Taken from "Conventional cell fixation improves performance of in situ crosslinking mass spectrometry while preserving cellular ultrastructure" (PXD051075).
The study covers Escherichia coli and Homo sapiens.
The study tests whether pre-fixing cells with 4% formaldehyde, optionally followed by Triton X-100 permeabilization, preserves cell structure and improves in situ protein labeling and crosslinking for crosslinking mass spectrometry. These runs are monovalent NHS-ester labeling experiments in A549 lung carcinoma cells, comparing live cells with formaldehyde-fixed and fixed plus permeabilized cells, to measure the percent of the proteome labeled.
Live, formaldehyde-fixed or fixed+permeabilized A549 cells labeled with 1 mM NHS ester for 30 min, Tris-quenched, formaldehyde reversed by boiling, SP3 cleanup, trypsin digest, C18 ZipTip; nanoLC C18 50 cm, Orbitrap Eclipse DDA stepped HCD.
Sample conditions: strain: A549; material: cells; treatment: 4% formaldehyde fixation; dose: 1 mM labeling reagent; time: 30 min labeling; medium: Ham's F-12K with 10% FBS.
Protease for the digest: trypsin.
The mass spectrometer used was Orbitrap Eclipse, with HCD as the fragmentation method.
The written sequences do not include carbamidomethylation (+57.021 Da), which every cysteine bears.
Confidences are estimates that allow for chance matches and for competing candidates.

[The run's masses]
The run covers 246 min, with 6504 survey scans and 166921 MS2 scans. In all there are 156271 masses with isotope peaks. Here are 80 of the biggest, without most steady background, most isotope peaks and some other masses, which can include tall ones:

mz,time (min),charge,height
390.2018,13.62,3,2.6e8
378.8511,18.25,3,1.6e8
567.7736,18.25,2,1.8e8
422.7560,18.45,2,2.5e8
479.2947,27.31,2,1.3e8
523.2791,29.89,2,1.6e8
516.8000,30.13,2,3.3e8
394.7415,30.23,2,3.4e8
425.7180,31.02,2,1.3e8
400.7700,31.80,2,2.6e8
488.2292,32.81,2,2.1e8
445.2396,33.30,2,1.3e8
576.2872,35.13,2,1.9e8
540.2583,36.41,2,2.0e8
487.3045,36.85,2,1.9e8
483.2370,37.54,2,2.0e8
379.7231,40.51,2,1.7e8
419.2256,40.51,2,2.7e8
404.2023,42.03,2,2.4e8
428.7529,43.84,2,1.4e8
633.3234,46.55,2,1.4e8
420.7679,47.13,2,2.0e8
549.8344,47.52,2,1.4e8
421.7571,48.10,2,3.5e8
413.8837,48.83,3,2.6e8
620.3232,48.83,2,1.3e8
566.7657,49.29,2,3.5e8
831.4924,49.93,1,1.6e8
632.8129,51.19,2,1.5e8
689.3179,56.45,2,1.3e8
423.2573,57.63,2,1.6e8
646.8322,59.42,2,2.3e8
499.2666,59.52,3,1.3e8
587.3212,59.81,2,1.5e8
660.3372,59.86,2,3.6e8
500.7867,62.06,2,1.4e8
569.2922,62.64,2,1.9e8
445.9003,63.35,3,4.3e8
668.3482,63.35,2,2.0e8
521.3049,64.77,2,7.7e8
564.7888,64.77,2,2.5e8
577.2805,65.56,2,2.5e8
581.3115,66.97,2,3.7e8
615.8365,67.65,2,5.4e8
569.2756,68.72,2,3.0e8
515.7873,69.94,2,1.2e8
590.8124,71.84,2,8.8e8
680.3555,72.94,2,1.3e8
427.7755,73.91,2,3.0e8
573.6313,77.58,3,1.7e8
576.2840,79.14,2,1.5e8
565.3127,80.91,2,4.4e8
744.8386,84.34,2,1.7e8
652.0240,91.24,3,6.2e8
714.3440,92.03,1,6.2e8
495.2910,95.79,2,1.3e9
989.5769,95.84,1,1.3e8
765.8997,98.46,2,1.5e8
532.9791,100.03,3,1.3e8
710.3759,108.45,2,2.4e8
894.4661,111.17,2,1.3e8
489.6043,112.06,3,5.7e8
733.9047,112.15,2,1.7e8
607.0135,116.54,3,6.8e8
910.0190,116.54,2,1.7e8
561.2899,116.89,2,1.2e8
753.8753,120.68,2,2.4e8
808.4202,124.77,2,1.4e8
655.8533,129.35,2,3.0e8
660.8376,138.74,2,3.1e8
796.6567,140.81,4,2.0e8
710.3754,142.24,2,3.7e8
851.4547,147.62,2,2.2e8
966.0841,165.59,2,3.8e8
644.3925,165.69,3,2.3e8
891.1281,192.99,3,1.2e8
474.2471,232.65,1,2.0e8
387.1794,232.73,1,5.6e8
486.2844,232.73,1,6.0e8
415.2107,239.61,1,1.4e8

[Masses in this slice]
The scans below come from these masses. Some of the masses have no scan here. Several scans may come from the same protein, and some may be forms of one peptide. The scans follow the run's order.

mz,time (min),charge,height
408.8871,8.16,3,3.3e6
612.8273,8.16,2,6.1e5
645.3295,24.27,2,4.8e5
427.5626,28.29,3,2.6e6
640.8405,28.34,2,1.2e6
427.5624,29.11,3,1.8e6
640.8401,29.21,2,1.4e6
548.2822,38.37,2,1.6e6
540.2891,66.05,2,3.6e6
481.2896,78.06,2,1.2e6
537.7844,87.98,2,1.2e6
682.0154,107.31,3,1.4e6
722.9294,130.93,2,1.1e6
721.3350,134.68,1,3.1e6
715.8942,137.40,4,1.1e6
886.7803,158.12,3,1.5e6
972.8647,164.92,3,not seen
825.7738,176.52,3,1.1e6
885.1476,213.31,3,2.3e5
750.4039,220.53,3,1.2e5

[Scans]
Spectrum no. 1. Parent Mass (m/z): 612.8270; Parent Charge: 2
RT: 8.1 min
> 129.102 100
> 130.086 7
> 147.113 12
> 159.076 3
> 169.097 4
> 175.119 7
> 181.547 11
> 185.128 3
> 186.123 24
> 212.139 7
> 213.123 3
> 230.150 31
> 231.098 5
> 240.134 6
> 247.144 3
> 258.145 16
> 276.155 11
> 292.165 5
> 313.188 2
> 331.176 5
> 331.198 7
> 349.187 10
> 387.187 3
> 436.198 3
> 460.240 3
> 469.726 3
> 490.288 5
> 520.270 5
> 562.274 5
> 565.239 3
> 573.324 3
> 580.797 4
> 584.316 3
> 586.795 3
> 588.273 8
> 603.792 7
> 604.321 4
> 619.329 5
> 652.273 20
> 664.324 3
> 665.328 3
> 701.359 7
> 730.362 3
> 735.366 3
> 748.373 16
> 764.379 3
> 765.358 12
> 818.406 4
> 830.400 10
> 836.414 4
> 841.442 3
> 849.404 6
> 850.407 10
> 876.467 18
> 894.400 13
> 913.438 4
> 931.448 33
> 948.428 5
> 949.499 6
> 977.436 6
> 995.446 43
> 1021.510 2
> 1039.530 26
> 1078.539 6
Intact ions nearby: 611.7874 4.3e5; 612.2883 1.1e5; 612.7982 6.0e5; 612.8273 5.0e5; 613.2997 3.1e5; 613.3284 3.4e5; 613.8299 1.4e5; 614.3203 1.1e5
Peaks accounted for: 147.113 [y1], 276.155 [y2], 490.288 [y4], 619.329 [y5], 748.373 [y6], 876.467 [y7], 1039.530 [y8], 520.270 [y8++], 584.316 [y9++], 186.123 [b2], 349.187 [b3], 735.366 [b6], 836.414 [b7], 949.499 [b8], 1078.539 [b9], 129.102 [y1-H2O], 130.086 [y1-NH3], 258.145 [y2-H2O], 730.362 [y6-H2O], 1021.510 [y8-H2O], 169.097 [b2-NH3], 331.176 [b3-H2O], 818.406 [b7-H2O], 387.187 [int KEE]
First choice: GKYKEETIEK
How sure: 99%
Protein: Large ribosomal subunit protein uL24 (RPL26, P61254)
Further peaks fit a co-eluting peptide: TKTEISEM(ox)NR, 2+, precursor 612.80. Ions: 175.119 [y1], 230.150 [b2], 331.198 [b3], 436.198 [y3], 460.240 [b4], 565.239 [y4], 573.324 [b5], 652.273 [y5], 765.358 [y6], 894.400 [y7], 995.446 [y8]

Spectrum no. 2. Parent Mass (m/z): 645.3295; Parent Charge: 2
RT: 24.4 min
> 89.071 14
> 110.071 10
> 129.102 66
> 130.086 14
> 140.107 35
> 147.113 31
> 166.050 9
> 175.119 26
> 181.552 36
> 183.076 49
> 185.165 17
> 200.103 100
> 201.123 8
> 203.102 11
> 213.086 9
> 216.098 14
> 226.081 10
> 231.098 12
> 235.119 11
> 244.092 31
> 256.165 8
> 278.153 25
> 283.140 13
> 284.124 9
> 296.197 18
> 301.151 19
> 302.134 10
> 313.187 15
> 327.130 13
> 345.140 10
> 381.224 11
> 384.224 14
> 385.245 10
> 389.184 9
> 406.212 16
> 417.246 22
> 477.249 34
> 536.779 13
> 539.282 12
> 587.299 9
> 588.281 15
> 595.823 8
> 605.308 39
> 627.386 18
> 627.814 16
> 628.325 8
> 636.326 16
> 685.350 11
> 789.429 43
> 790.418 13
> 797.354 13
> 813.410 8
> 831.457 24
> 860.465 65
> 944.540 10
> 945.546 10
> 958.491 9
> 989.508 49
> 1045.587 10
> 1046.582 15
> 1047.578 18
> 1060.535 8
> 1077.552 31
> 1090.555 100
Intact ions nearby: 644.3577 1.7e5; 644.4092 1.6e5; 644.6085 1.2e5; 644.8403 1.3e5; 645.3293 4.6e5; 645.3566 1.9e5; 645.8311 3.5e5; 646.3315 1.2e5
Peaks accounted for: 147.113 [y1], 278.153 [y2], 406.212 [y3], 477.249 [y4], 605.308 [y5], 789.429 [y6], 860.465 [y7], 989.508 [y8], 1090.555 [y9], 200.103 [b2], 301.151 [b3], 685.350 [b6], 813.410 [b7], 129.102 [y1-H2O], 130.086 [y1-NH3], 389.184 [y3-NH3], 588.281 [y5-NH3], 536.779 [y9-H2O++], 183.076 [b2-NH3], 283.140 [b3-H2O], 284.124 [b3-NH3], 636.326 [precursor-H2O++], 203.102 [int TE-CO], 213.086 [int TE-H2O], 231.098 [int TE], 256.165 [int AK(prop)], 302.134 [int TEA], 313.187 [int K(prop)Q], 384.224 [int AK(prop)Q]
First choice: AQTEAK(prop)QAQMK
How sure: 90%
Protein: Structural maintenance of chromosomes protein 2 (SMC2, O95347)

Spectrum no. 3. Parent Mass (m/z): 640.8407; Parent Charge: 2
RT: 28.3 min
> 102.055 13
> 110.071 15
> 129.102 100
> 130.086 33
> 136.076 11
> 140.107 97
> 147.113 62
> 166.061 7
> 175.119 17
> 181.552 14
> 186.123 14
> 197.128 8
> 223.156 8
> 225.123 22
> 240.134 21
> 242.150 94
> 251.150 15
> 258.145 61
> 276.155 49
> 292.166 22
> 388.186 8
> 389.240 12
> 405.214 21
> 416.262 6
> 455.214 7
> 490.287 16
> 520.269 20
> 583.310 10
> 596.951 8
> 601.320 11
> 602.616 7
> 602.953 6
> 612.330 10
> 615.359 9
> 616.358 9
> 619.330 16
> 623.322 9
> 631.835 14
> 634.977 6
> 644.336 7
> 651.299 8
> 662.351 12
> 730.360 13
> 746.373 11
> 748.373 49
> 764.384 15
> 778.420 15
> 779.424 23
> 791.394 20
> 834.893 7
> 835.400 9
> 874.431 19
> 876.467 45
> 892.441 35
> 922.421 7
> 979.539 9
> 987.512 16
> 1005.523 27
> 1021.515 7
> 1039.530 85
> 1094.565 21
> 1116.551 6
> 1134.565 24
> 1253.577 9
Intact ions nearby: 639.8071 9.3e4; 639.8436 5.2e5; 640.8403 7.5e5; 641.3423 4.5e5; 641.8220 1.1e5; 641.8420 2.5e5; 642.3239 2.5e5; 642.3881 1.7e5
Relative to scan 1, this peptide measures about 56.03 Da heavier. The peaks in common include that scan's y1, y2, y4, y5, y6, y7, y8 and y8++. Moved by the same mass: that scan's b2 to 242.150, b3 to 405.214, b6 to 791.394, b7 to 892.441, b8 to 1005.523.
Peaks accounted for: 147.113 [y1], 276.155 [y2], 389.240 [y3], 490.287 [y4], 619.330 [y5], 748.373 [y6], 876.467 [y7], 1039.530 [y8], 520.269 [y8++], 612.330 [y9++], 242.150 [b2], 405.214 [b3], 662.351 [b5], 791.394 [b6], 892.441 [b7], 1005.523 [b8], 1134.565 [b9], 129.102 [y1-H2O], 130.086 [y1-NH3], 258.145 [y2-H2O], 601.320 [y5-H2O], 730.360 [y6-H2O], 1021.515 [y8-H2O], 225.123 [b2-NH3], 388.186 [b3-NH3], 644.336 [b5-H2O], 874.431 [b7-H2O], 987.512 [b8-H2O], 1116.551 [b9-H2O], 631.835 [precursor-H2O++], 292.166 [int YK], 102.055 [imm. E], 136.076 [imm. Y]
First choice: GK(prop)YKEETIEK
How sure: 90%
Protein: Large ribosomal subunit protein uL24 (RPL26, P61254)

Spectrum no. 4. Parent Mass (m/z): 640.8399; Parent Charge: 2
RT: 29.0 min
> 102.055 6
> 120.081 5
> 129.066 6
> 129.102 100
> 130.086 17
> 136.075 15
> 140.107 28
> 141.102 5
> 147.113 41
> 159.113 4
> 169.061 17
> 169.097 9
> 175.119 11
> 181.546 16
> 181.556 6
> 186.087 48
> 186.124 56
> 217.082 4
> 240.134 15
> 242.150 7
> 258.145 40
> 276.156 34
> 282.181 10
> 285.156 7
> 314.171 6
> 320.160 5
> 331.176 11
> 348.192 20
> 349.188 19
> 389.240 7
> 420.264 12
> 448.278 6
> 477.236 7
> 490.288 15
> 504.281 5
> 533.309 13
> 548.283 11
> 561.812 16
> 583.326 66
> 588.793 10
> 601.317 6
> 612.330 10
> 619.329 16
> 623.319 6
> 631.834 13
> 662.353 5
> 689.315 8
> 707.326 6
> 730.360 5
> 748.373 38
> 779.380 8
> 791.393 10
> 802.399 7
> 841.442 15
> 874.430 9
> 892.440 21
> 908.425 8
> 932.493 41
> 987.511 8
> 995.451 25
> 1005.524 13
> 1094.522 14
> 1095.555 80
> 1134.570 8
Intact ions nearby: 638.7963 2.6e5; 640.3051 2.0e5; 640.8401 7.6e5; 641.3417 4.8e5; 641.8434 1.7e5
The same precursor as scan 3. A modification may sit on another residue here, which would move the fragments between the two sites. The peaks in common include scan 3's b9, y1, y2, y3, y4, y5, y6 and y9++.
Peaks accounted for: 147.113 [y1], 276.156 [y2], 389.240 [y3], 490.288 [y4], 619.329 [y5], 748.373 [y6], 932.493 [y7], 1095.555 [y8], 548.283 [y8++], 612.330 [y9++], 186.124 [b2], 349.188 [b3], 533.309 [b4], 662.353 [b5], 791.393 [b6], 892.440 [b7], 1005.524 [b8], 1134.570 [b9], 129.102 [y1-H2O], 130.086 [y1-NH3], 258.145 [y2-H2O], 601.317 [y5-H2O], 730.360 [y6-H2O], 169.097 [b2-NH3], 331.176 [b3-H2O], 874.430 [b7-H2O], 987.511 [b8-H2O], 631.834 [precursor-H2O++], 314.171 [int K(prop)E], 348.192 [int YK(prop)], 477.236 [int YK(prop)E], 102.055 [imm. E], 136.075 [imm. Y]
First choice: GKYK(prop)EETIEK
How sure: 90%
Protein: Large ribosomal subunit protein uL24 (RPL26, P61254)

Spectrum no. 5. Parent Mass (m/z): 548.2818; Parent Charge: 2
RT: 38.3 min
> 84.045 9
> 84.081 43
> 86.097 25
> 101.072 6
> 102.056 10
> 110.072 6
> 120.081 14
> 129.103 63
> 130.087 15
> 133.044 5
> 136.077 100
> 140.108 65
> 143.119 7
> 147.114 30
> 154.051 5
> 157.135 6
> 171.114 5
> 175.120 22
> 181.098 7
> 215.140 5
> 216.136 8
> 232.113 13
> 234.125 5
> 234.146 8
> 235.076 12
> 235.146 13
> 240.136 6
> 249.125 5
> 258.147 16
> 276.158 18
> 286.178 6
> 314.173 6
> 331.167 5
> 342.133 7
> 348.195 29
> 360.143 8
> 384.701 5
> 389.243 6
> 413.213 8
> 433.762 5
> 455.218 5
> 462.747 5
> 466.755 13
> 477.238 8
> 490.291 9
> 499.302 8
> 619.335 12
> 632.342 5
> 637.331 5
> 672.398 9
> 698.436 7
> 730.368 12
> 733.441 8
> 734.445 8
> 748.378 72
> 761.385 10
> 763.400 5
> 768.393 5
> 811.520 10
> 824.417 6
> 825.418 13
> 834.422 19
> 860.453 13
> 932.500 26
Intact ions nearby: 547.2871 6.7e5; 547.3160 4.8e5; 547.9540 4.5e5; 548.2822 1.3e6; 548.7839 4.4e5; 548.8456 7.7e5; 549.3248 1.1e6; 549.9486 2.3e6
Compared with scan 4, this peptide measures about 185.12 Da lighter. Recurring here: scan 4's y1, y2, y3, y4, y5, y6 and y7. Moved by the same mass: that scan's b4 to 348.195 (b2 here), b5 to 477.238 (b3 here).
Peaks accounted for: 147.114 [y1], 276.158 [y2], 389.243 [y3], 490.291 [y4], 619.335 [y5], 748.378 [y6], 932.500 [y7], 466.755 [y7++], 348.195 [b2], 477.238 [b3], 129.103 [y1-H2O], 130.087 [y1-NH3], 258.147 [y2-H2O], 730.368 [y6-H2O], 331.167 [b2-NH3], 215.140 [int TI], 286.178 [int K(prop)E-CO], 314.173 [int K(prop)E], 342.133 [int EET-H2O], 360.143 [int EET], 84.045 [imm. E-H2O], 84.081 [imm. K-NH3], 86.097 [imm. L/I], 102.056 [imm. E], 136.077 [imm. Y]
First choice: YK(prop)EETIEK
How sure: 90%
Protein: Large ribosomal subunit protein uL24 (RPL26, P61254)

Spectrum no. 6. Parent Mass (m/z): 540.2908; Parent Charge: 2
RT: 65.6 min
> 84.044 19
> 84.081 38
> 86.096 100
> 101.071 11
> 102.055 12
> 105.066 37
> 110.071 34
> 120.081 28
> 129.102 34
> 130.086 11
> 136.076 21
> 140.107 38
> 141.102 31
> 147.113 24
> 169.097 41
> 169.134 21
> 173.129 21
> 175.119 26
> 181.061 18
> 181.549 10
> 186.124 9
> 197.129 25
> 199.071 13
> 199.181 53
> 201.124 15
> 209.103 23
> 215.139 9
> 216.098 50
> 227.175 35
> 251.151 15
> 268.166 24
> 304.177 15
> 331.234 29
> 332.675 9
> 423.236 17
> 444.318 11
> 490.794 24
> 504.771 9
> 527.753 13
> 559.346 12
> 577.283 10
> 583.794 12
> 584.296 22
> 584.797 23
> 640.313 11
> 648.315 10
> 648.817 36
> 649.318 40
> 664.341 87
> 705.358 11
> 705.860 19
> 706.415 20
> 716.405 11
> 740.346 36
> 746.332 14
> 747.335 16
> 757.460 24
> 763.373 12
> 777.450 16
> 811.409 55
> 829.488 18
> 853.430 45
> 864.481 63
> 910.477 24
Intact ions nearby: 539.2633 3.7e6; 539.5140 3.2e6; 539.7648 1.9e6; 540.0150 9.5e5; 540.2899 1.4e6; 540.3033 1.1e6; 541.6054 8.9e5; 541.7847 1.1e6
Peaks accounted for: 147.113 [y1], 331.234 [y2], 444.318 [y3], 559.346 [y4], 706.415 [y5], 777.450 [y6], 864.481 [y7], 216.098 [b2], 129.102 [y1-H2O], 130.086 [y1-NH3], 199.071 [b2-NH3], 84.044 [imm. Q-NH3], 84.081 [imm. K-NH3], 86.096 [imm. L/I], 101.071 [imm. Q], 120.081 [imm. F]
First choice: SQSAFDLK(prop)K
How sure: 90%
Protein: Structural maintenance of chromosomes protein 2 (SMC2, O95347)

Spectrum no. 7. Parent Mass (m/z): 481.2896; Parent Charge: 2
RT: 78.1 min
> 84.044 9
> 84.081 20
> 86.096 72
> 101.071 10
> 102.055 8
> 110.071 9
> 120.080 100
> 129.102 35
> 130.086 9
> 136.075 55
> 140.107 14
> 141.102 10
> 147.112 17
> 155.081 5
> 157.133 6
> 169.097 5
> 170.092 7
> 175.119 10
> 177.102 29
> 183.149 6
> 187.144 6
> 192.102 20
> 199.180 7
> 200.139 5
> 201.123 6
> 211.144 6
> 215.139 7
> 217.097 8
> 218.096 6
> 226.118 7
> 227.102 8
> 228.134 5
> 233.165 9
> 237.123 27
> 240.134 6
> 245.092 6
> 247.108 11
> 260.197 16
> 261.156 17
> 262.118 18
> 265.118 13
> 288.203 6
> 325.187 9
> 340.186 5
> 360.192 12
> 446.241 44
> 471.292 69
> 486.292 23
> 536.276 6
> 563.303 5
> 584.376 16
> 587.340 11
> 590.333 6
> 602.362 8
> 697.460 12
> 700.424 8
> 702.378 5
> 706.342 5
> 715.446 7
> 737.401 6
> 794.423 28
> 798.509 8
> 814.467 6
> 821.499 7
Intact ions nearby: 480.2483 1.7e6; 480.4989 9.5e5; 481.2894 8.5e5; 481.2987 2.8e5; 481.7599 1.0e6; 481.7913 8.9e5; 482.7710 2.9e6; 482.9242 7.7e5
Peaks accounted for: 147.112 [y1], 261.156 [y2], 471.292 [y4], 584.376 [y5], 697.460 [y6], 798.509 [y7], 265.118 [b2], 129.102 [y1-H2O], 130.086 [y1-NH3], 247.108 [b2-H2O], 360.192 [b3-H2O], 237.123 [a2], 325.187 [int PLN], 84.081 [imm. K-NH3], 86.096 [imm. L/I], 136.075 [imm. Y]
First choice: YTIIPLNK
How sure: 99%
Protein: Structural maintenance of chromosomes protein 2 (SMC2, O95347)
Further peaks fit a co-eluting peptide: FNITPEIK, 2+, precursor 481.27. Ions: 260.197 [y2], 262.118 [b2], 486.292 [y4], 587.340 [y5], 700.424 [y6], 814.467 [y7]

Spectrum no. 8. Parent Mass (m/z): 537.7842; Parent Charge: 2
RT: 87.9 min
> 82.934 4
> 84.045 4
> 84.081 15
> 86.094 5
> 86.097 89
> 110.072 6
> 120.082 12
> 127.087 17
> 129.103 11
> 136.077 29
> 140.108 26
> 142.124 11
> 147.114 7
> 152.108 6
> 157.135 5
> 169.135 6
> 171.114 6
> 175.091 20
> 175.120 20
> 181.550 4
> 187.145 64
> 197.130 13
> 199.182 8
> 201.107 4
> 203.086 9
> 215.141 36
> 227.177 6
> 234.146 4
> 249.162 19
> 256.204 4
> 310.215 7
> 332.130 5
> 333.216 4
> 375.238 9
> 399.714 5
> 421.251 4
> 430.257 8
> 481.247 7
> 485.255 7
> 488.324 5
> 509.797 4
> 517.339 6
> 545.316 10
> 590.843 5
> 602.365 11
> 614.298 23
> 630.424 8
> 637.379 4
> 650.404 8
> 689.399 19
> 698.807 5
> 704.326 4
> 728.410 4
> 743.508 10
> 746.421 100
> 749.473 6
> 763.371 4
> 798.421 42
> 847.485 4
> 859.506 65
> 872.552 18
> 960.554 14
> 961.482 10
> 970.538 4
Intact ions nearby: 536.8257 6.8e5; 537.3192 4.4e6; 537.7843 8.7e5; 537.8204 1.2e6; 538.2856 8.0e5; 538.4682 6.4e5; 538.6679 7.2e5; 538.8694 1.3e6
Peaks accounted for: 175.120 [y1], 485.255 [y3], 614.298 [y4], 798.421 [y5], 399.714 [y5++], 961.482 [y6], 481.247 [y6++], 249.162 [a2], 84.045 [imm. E-H2O], 86.097 [imm. L/I], 120.082 [imm. F], 136.077 [imm. Y]
First choice: LYK(prop)EYFR
How sure: 90%
Protein: U3 small nucleolar RNA-associated protein 6 homolog (UTP6, Q9NYH9)

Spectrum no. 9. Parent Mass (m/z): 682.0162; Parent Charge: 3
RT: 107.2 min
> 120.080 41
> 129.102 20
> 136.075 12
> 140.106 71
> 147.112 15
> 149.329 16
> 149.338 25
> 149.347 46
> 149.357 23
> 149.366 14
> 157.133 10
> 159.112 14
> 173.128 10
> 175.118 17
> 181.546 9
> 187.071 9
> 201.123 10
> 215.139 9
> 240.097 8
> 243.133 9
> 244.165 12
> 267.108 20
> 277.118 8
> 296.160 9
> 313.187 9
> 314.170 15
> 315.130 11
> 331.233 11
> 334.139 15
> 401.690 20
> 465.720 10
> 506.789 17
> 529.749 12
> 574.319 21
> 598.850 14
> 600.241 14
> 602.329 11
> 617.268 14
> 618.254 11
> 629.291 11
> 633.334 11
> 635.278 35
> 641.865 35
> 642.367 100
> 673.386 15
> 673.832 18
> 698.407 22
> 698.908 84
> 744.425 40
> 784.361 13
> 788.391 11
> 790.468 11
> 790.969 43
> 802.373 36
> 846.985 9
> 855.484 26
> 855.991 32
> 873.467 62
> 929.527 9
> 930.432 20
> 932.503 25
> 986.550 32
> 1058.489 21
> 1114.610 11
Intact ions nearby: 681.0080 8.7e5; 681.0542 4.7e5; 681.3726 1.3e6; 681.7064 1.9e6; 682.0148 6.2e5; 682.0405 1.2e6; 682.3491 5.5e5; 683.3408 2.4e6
Peaks accounted for: 147.112 [y1], 331.233 [y3], 574.319 [y5], 673.386 [y6], 744.425 [y7], 873.467 [y8], 986.550 [y9], 1114.610 [y10], 267.108 [b2], 618.254 [b5], 802.373 [b6], 401.690 [b6++], 930.432 [b7], 465.720 [b7++], 1058.489 [b8], 529.749 [b8++], 129.102 [y1-H2O], 600.241 [b5-H2O], 784.361 [b6-H2O], 296.160 [int LEA-H2O], 314.170 [int LEA], 315.130 [int NEA], 136.075 [imm. Y]
First choice: EHTSYK(prop)QQLEAVNEAIK
How sure: 90%
Protein: Structural maintenance of chromosomes protein 2 (SMC2, O95347)

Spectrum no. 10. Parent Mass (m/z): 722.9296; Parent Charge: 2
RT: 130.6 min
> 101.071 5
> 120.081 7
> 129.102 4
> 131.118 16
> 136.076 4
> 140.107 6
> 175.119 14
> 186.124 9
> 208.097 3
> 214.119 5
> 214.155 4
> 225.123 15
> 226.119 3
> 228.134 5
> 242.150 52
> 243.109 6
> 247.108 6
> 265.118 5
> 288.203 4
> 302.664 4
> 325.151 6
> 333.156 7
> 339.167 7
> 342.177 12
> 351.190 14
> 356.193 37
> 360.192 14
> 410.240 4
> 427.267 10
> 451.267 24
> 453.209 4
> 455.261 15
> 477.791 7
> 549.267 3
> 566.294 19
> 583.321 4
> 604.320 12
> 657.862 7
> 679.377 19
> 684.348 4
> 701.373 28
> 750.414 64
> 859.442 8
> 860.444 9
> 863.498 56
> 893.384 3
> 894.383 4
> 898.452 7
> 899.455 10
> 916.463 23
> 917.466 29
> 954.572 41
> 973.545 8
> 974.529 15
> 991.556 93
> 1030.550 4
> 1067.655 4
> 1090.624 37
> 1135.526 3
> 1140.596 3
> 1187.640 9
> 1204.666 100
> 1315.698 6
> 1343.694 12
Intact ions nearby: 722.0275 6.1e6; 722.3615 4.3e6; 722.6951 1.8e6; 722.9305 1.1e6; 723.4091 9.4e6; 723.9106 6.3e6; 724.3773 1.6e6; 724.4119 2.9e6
Peaks accounted for: 175.119 [y1], 954.572 [y8], 477.791 [y8++], 1067.655 [y9], 265.118 [b2], 247.108 [b2-H2O], 360.192 [b3-H2O], 136.076 [imm. Y]
First choice: YTIIPLNK(prop)ISAR
How sure: 35%
Protein: Structural maintenance of chromosomes protein 2 (SMC2, O95347), if the peptide is right

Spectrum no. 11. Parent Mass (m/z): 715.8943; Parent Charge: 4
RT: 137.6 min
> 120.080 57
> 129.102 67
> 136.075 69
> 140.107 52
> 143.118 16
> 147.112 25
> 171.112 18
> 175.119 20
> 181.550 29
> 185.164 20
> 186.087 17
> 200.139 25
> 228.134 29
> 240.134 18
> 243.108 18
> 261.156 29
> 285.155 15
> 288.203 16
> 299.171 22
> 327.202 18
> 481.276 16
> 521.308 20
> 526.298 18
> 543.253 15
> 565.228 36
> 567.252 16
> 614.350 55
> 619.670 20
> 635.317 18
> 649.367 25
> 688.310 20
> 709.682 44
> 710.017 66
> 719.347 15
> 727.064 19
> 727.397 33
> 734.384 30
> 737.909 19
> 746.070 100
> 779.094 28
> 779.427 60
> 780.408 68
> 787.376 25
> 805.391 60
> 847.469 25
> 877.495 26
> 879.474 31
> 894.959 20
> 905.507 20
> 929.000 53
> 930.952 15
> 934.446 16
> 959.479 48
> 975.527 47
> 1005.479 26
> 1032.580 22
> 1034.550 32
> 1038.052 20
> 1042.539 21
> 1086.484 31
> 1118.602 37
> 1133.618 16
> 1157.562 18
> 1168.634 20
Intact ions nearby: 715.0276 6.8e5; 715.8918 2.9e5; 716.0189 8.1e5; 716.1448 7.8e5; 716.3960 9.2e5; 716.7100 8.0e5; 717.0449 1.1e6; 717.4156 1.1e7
Peaks accounted for: 147.112 [y1], 614.350 [y5], 905.507 [y7], 1034.550 [y8], 1133.618 [y9], 877.495 [y15++], 727.064 [y19+++], 1118.602 [y20++], 746.070 [y20+++], 779.094 [y21+++], 171.112 [b2], 299.171 [b3], 526.298 [b5], 129.102 [y1-H2O], 143.118 [a2], 327.202 [int NLV], 136.075 [imm. Y], 727.397 [y19+++ isotope], 779.427 [y21+++ isotope]
First choice: VAQNLVGPDNVHVALSLVEYKPELQK
How sure: 90%
Protein: Structural maintenance of chromosomes protein 2 (SMC2, O95347)
Further peaks fit a co-eluting peptide: QGVNNAEKFDYVMQFLNK, 3+, precursor 715.69. Ions: 186.087 [b2], 261.156 [y2], 285.155 [b3], 521.308 [y4], 649.367 [y5], 780.408 [y6], 879.474 [y7], 1042.539 [y8], 1157.562 [y9]

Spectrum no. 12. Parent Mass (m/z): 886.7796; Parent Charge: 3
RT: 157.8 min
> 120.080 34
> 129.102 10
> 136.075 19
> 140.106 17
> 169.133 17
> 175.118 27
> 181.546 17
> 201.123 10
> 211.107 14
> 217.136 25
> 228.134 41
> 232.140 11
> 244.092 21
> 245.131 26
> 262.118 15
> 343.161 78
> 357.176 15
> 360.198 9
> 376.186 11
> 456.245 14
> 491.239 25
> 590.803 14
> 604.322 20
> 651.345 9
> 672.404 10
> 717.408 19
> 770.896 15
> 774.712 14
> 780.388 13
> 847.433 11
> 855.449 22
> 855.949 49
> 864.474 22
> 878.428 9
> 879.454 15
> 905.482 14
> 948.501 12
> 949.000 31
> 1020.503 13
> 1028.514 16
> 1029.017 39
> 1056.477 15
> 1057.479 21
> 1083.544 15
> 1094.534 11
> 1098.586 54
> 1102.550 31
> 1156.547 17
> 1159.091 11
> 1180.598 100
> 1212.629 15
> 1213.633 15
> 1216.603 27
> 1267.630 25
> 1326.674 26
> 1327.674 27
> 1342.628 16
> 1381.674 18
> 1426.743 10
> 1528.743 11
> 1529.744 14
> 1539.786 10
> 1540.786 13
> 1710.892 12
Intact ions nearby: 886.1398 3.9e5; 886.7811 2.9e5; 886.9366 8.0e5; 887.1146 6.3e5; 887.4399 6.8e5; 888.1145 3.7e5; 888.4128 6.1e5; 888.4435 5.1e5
Peaks accounted for: 175.118 [y1], 232.140 [y2], 360.198 [y3], 491.239 [y4], 604.322 [y5], 717.408 [y6], 864.474 [y7], 1098.586 [y9], 1212.629 [y10], 1326.674 [y11], 1539.786 [y13], 855.449 [y15++], 948.501 [y17++], 1028.514 [y18++], 228.134 [b2], 343.161 [b3], 456.245 [b4], 211.107 [b2-NH3], 357.176 [int QDL], 376.186 [int DLF], 120.080 [imm. F], 1213.633 [y10 isotope], 1327.674 [y11 isotope], 1540.786 [y13 isotope]
First choice: VQDLFCSVGLNVNNPHFLIMQGR
How sure: 99%
Protein: Structural maintenance of chromosomes protein 2 (SMC2, O95347)
Further peaks fit a co-eluting peptide: LMFNSPGFVEYVVDR, 2+, precursor 886.94. Ions: 245.131 [b2], 651.345 [y5], 780.388 [y6], 879.454 [y7], 1083.544 [y9], 1180.598 [y10], 1267.630 [y11], 1381.674 [y12], 1528.743 [y13]

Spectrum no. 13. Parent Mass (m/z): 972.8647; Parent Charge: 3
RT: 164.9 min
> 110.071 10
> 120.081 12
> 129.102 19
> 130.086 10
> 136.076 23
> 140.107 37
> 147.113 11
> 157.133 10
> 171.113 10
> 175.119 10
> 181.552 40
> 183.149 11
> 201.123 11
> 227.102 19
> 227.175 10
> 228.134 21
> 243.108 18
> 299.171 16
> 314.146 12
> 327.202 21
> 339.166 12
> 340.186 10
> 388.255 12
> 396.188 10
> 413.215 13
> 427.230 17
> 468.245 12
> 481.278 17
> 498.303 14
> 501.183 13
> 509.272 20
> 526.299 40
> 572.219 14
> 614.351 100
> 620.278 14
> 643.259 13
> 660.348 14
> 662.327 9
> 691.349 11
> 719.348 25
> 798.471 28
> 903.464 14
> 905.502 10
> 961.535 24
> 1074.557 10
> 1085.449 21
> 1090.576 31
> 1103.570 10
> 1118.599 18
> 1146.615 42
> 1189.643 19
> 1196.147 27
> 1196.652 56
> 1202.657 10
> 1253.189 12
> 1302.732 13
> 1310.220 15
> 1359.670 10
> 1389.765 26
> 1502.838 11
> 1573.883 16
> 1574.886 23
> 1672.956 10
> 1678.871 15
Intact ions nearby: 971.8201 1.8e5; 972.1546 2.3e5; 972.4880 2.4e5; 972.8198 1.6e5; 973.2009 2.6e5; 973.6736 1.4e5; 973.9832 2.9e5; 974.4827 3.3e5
Against scan 11, the neutral mass is about 56.02 Da heavier. Recurring here: scan 11's b2, b3, b5, y1 and y5. Shifted by that mass, divided by the ion's charge: that scan's y7 to 961.535, y8 to 1090.576, y9 to 1189.643, y15++ to 905.502, y20++ to 1146.615.
Peaks accounted for: 147.113 [y1], 388.255 [y3], 614.351 [y5], 798.471 [y6], 961.535 [y7], 1090.576 [y8], 1189.643 [y9], 1302.732 [y10], 1389.765 [y11], 1502.838 [y12], 1573.883 [y13], 1672.956 [y14], 905.502 [y15++], 1146.615 [y20++], 1196.147 [y21++], 171.113 [b2], 299.171 [b3], 413.215 [b4], 526.299 [b5], 129.102 [y1-H2O], 130.086 [y1-NH3], 396.188 [b4-NH3], 509.272 [b5-NH3], 498.303 [a5], 201.123 [int LS], 227.102 [int PE], 228.134 [int NL], 243.108 [int QN], 314.146 [int AQN], 327.202 [int NLV], 340.186 [int PEL], 427.230 [int AQNL], 468.245 [int PELQ], 662.327 [int PDNVHV], 110.071 [imm. H], 136.076 [imm. Y], 1196.652 [y21++ isotope], 1574.886 [y13 isotope]
First choice: VAQNLVGPDNVHVALSLVEYK(prop)PELQK
How sure: 90%
Protein: Structural maintenance of chromosomes protein 2 (SMC2, O95347)

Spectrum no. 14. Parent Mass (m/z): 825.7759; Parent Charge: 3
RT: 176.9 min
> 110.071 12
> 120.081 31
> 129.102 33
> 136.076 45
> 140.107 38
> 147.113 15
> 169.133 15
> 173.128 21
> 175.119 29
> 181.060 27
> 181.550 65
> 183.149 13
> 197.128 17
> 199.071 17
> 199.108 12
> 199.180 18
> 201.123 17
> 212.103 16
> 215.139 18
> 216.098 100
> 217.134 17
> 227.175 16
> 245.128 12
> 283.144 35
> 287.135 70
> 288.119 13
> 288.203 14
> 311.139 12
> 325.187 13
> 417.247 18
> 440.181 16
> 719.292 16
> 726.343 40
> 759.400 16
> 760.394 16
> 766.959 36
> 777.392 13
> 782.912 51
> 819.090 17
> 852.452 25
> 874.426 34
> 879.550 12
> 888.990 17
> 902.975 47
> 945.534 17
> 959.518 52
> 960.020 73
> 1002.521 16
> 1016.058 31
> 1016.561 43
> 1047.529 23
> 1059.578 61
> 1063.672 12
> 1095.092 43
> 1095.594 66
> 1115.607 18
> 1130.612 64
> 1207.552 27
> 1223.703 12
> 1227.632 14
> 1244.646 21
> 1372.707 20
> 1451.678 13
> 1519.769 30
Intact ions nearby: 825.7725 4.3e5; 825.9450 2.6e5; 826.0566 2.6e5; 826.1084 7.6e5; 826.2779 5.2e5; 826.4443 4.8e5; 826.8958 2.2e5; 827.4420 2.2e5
Peaks accounted for: 175.119 [y1], 288.203 [y2], 417.247 [y3], 759.400 [y6], 874.426 [y7], 1002.521 [y8], 1115.607 [y9], 1244.646 [y10], 1372.707 [y11], 1519.769 [y12], 760.394 [y12++], 852.452 [y13++], 902.975 [y14++], 959.518 [y15++], 1016.058 [y16++], 1059.578 [y17++], 1095.092 [y18++], 1130.612 [y19++], 216.098 [b2], 287.135 [b3], 1227.632 [y10-NH3], 199.071 [b2-NH3], 173.128 [int SI-CO], 197.128 [int LT-H2O], 199.180 [int IL-CO], 201.123 [int SI], 215.139 [int LT], 227.175 [int IL], 120.081 [imm. F], 960.020 [y15++ isotope], 1016.561 [y16++ isotope], 1095.594 [y18++ isotope]
First choice: SQAASILTK(prop)FQELKDVQDELR
How sure: 90%
Protein: Structural maintenance of chromosomes protein 2 (SMC2, O95347)

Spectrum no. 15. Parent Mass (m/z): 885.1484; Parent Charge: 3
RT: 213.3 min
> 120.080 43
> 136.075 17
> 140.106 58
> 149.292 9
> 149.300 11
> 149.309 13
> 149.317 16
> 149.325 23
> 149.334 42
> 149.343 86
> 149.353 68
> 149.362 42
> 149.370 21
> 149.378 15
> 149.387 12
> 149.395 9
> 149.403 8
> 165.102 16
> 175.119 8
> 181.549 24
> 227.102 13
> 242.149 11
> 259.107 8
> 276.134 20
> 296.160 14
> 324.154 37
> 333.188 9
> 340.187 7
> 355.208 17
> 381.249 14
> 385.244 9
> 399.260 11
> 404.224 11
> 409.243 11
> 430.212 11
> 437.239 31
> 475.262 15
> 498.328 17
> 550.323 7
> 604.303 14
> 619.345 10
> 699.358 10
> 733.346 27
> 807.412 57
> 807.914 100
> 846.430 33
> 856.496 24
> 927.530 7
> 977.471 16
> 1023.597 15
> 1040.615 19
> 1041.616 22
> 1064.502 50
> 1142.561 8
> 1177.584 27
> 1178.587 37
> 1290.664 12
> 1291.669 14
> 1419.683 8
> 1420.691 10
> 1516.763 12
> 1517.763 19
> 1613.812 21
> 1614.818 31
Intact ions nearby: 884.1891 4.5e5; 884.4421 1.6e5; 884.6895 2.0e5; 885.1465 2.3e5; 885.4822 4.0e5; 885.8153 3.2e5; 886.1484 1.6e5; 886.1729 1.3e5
Peaks accounted for: 175.119 [y1], 333.188 [y3], 404.224 [y4], 475.262 [y5], 604.303 [y6], 733.346 [y7], 846.430 [y8], 977.471 [y9], 1064.502 [y10], 1177.584 [y11], 1290.664 [y12], 1516.763 [y14], 1613.812 [y15], 807.412 [y15++], 399.260 [b3], 498.328 [b4], 856.496 [b7], 1040.615 [b8], 381.249 [b3-H2O], 1023.597 [b8-NH3], 324.154 [int PPE], 340.187 [int PEI], 385.244 [int TK(prop)V], 430.212 [int NMK(prop)], 437.239 [int PPEI], 550.323 [int PPEIL], 807.914 [y15++ isotope], 1041.616 [b8 isotope], 1178.587 [y11 isotope], 1291.669 [y12 isotope], 1517.763 [y14 isotope], 1614.818 [y15 isotope]
First choice: ITK(prop)VLNMK(prop)PPEILSMIEEAAGTR
How sure: 85%
Protein: Structural maintenance of chromosomes protein 2 (SMC2, O95347)

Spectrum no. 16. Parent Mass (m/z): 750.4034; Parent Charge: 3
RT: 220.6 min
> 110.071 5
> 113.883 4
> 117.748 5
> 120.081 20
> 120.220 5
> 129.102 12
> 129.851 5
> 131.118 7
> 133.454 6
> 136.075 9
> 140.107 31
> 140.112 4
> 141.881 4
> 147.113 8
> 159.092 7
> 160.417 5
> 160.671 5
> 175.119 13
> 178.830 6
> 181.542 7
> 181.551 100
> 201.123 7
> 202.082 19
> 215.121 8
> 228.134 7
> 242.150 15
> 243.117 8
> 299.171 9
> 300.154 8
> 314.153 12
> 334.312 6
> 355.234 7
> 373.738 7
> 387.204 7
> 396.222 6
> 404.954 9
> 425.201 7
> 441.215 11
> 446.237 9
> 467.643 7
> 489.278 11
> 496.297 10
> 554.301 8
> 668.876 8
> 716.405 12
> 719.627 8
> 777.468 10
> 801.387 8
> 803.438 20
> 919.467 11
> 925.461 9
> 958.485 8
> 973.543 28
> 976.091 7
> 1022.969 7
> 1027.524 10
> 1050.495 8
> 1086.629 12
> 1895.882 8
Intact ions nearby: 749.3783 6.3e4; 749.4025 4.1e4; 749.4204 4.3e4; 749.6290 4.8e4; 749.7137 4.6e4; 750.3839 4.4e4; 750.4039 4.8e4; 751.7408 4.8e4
Peaks accounted for: 175.119 [y1], 489.278 [y4], 716.405 [y6], 803.438 [y7], 973.543 [y9], 1086.629 [y10], 202.082 [b2], 1050.495 [b9], 120.081 [imm. F]
First choice: SNILDSICFLLGISNLSQVR
How sure: 90%
Protein: Structural maintenance of chromosomes protein 2 (SMC2, O95347)

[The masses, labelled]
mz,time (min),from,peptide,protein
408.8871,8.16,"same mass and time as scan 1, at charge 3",GKYKEETIEK,RPL26
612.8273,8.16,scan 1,GKYKEETIEK,RPL26
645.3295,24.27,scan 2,AQTEAK(prop)QAQMK,SMC2
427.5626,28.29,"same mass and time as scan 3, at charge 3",GK(prop)YKEETIEK,RPL26
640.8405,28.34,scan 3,GK(prop)YKEETIEK,RPL26
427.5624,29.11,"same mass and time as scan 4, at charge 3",GKYK(prop)EETIEK,RPL26
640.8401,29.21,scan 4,GKYK(prop)EETIEK,RPL26
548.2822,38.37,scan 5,YK(prop)EETIEK,RPL26
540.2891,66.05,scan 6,SQSAFDLK(prop)K,SMC2
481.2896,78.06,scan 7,YTIIPLNK,SMC2
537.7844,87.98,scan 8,LYK(prop)EYFR,UTP6
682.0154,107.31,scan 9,EHTSYK(prop)QQLEAVNEAIK,SMC2
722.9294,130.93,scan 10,YTIIPLNK(prop)ISAR (only a guess),"SMC2, if the peptide is right"
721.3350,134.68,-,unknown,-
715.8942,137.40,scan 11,VAQNLVGPDNVHVALSLVEYKPELQK,SMC2
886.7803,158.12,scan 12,VQDLFCSVGLNVNNPHFLIMQGR,SMC2
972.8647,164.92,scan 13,VAQNLVGPDNVHVALSLVEYK(prop)PELQK,SMC2
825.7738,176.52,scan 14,SQAASILTK(prop)FQELKDVQDELR,SMC2
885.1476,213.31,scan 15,ITK(prop)VLNMK(prop)PPEILSMIEEAAGTR,SMC2
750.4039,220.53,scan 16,SNILDSICFLLGISNLSQVR,SMC2

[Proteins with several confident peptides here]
- Scans 1, 3, 4 and 5: 2 peptides of Large ribosomal subunit protein uL24 (RPL26, P61254). These scans cover residues 133-142 of its 145 residues.
- Scans 2, 6, 7, 9, 11, 12, 13, 14, 15 and 16: 9 peptides of Structural maintenance of chromosomes protein 2 (SMC2, O95347). These scans cover residues 39-58, 127-172, 313-321, 412-422, 573-580, 593-618, 669-689 and 832-848 of its 1197 residues. Scan 10 may belong here too.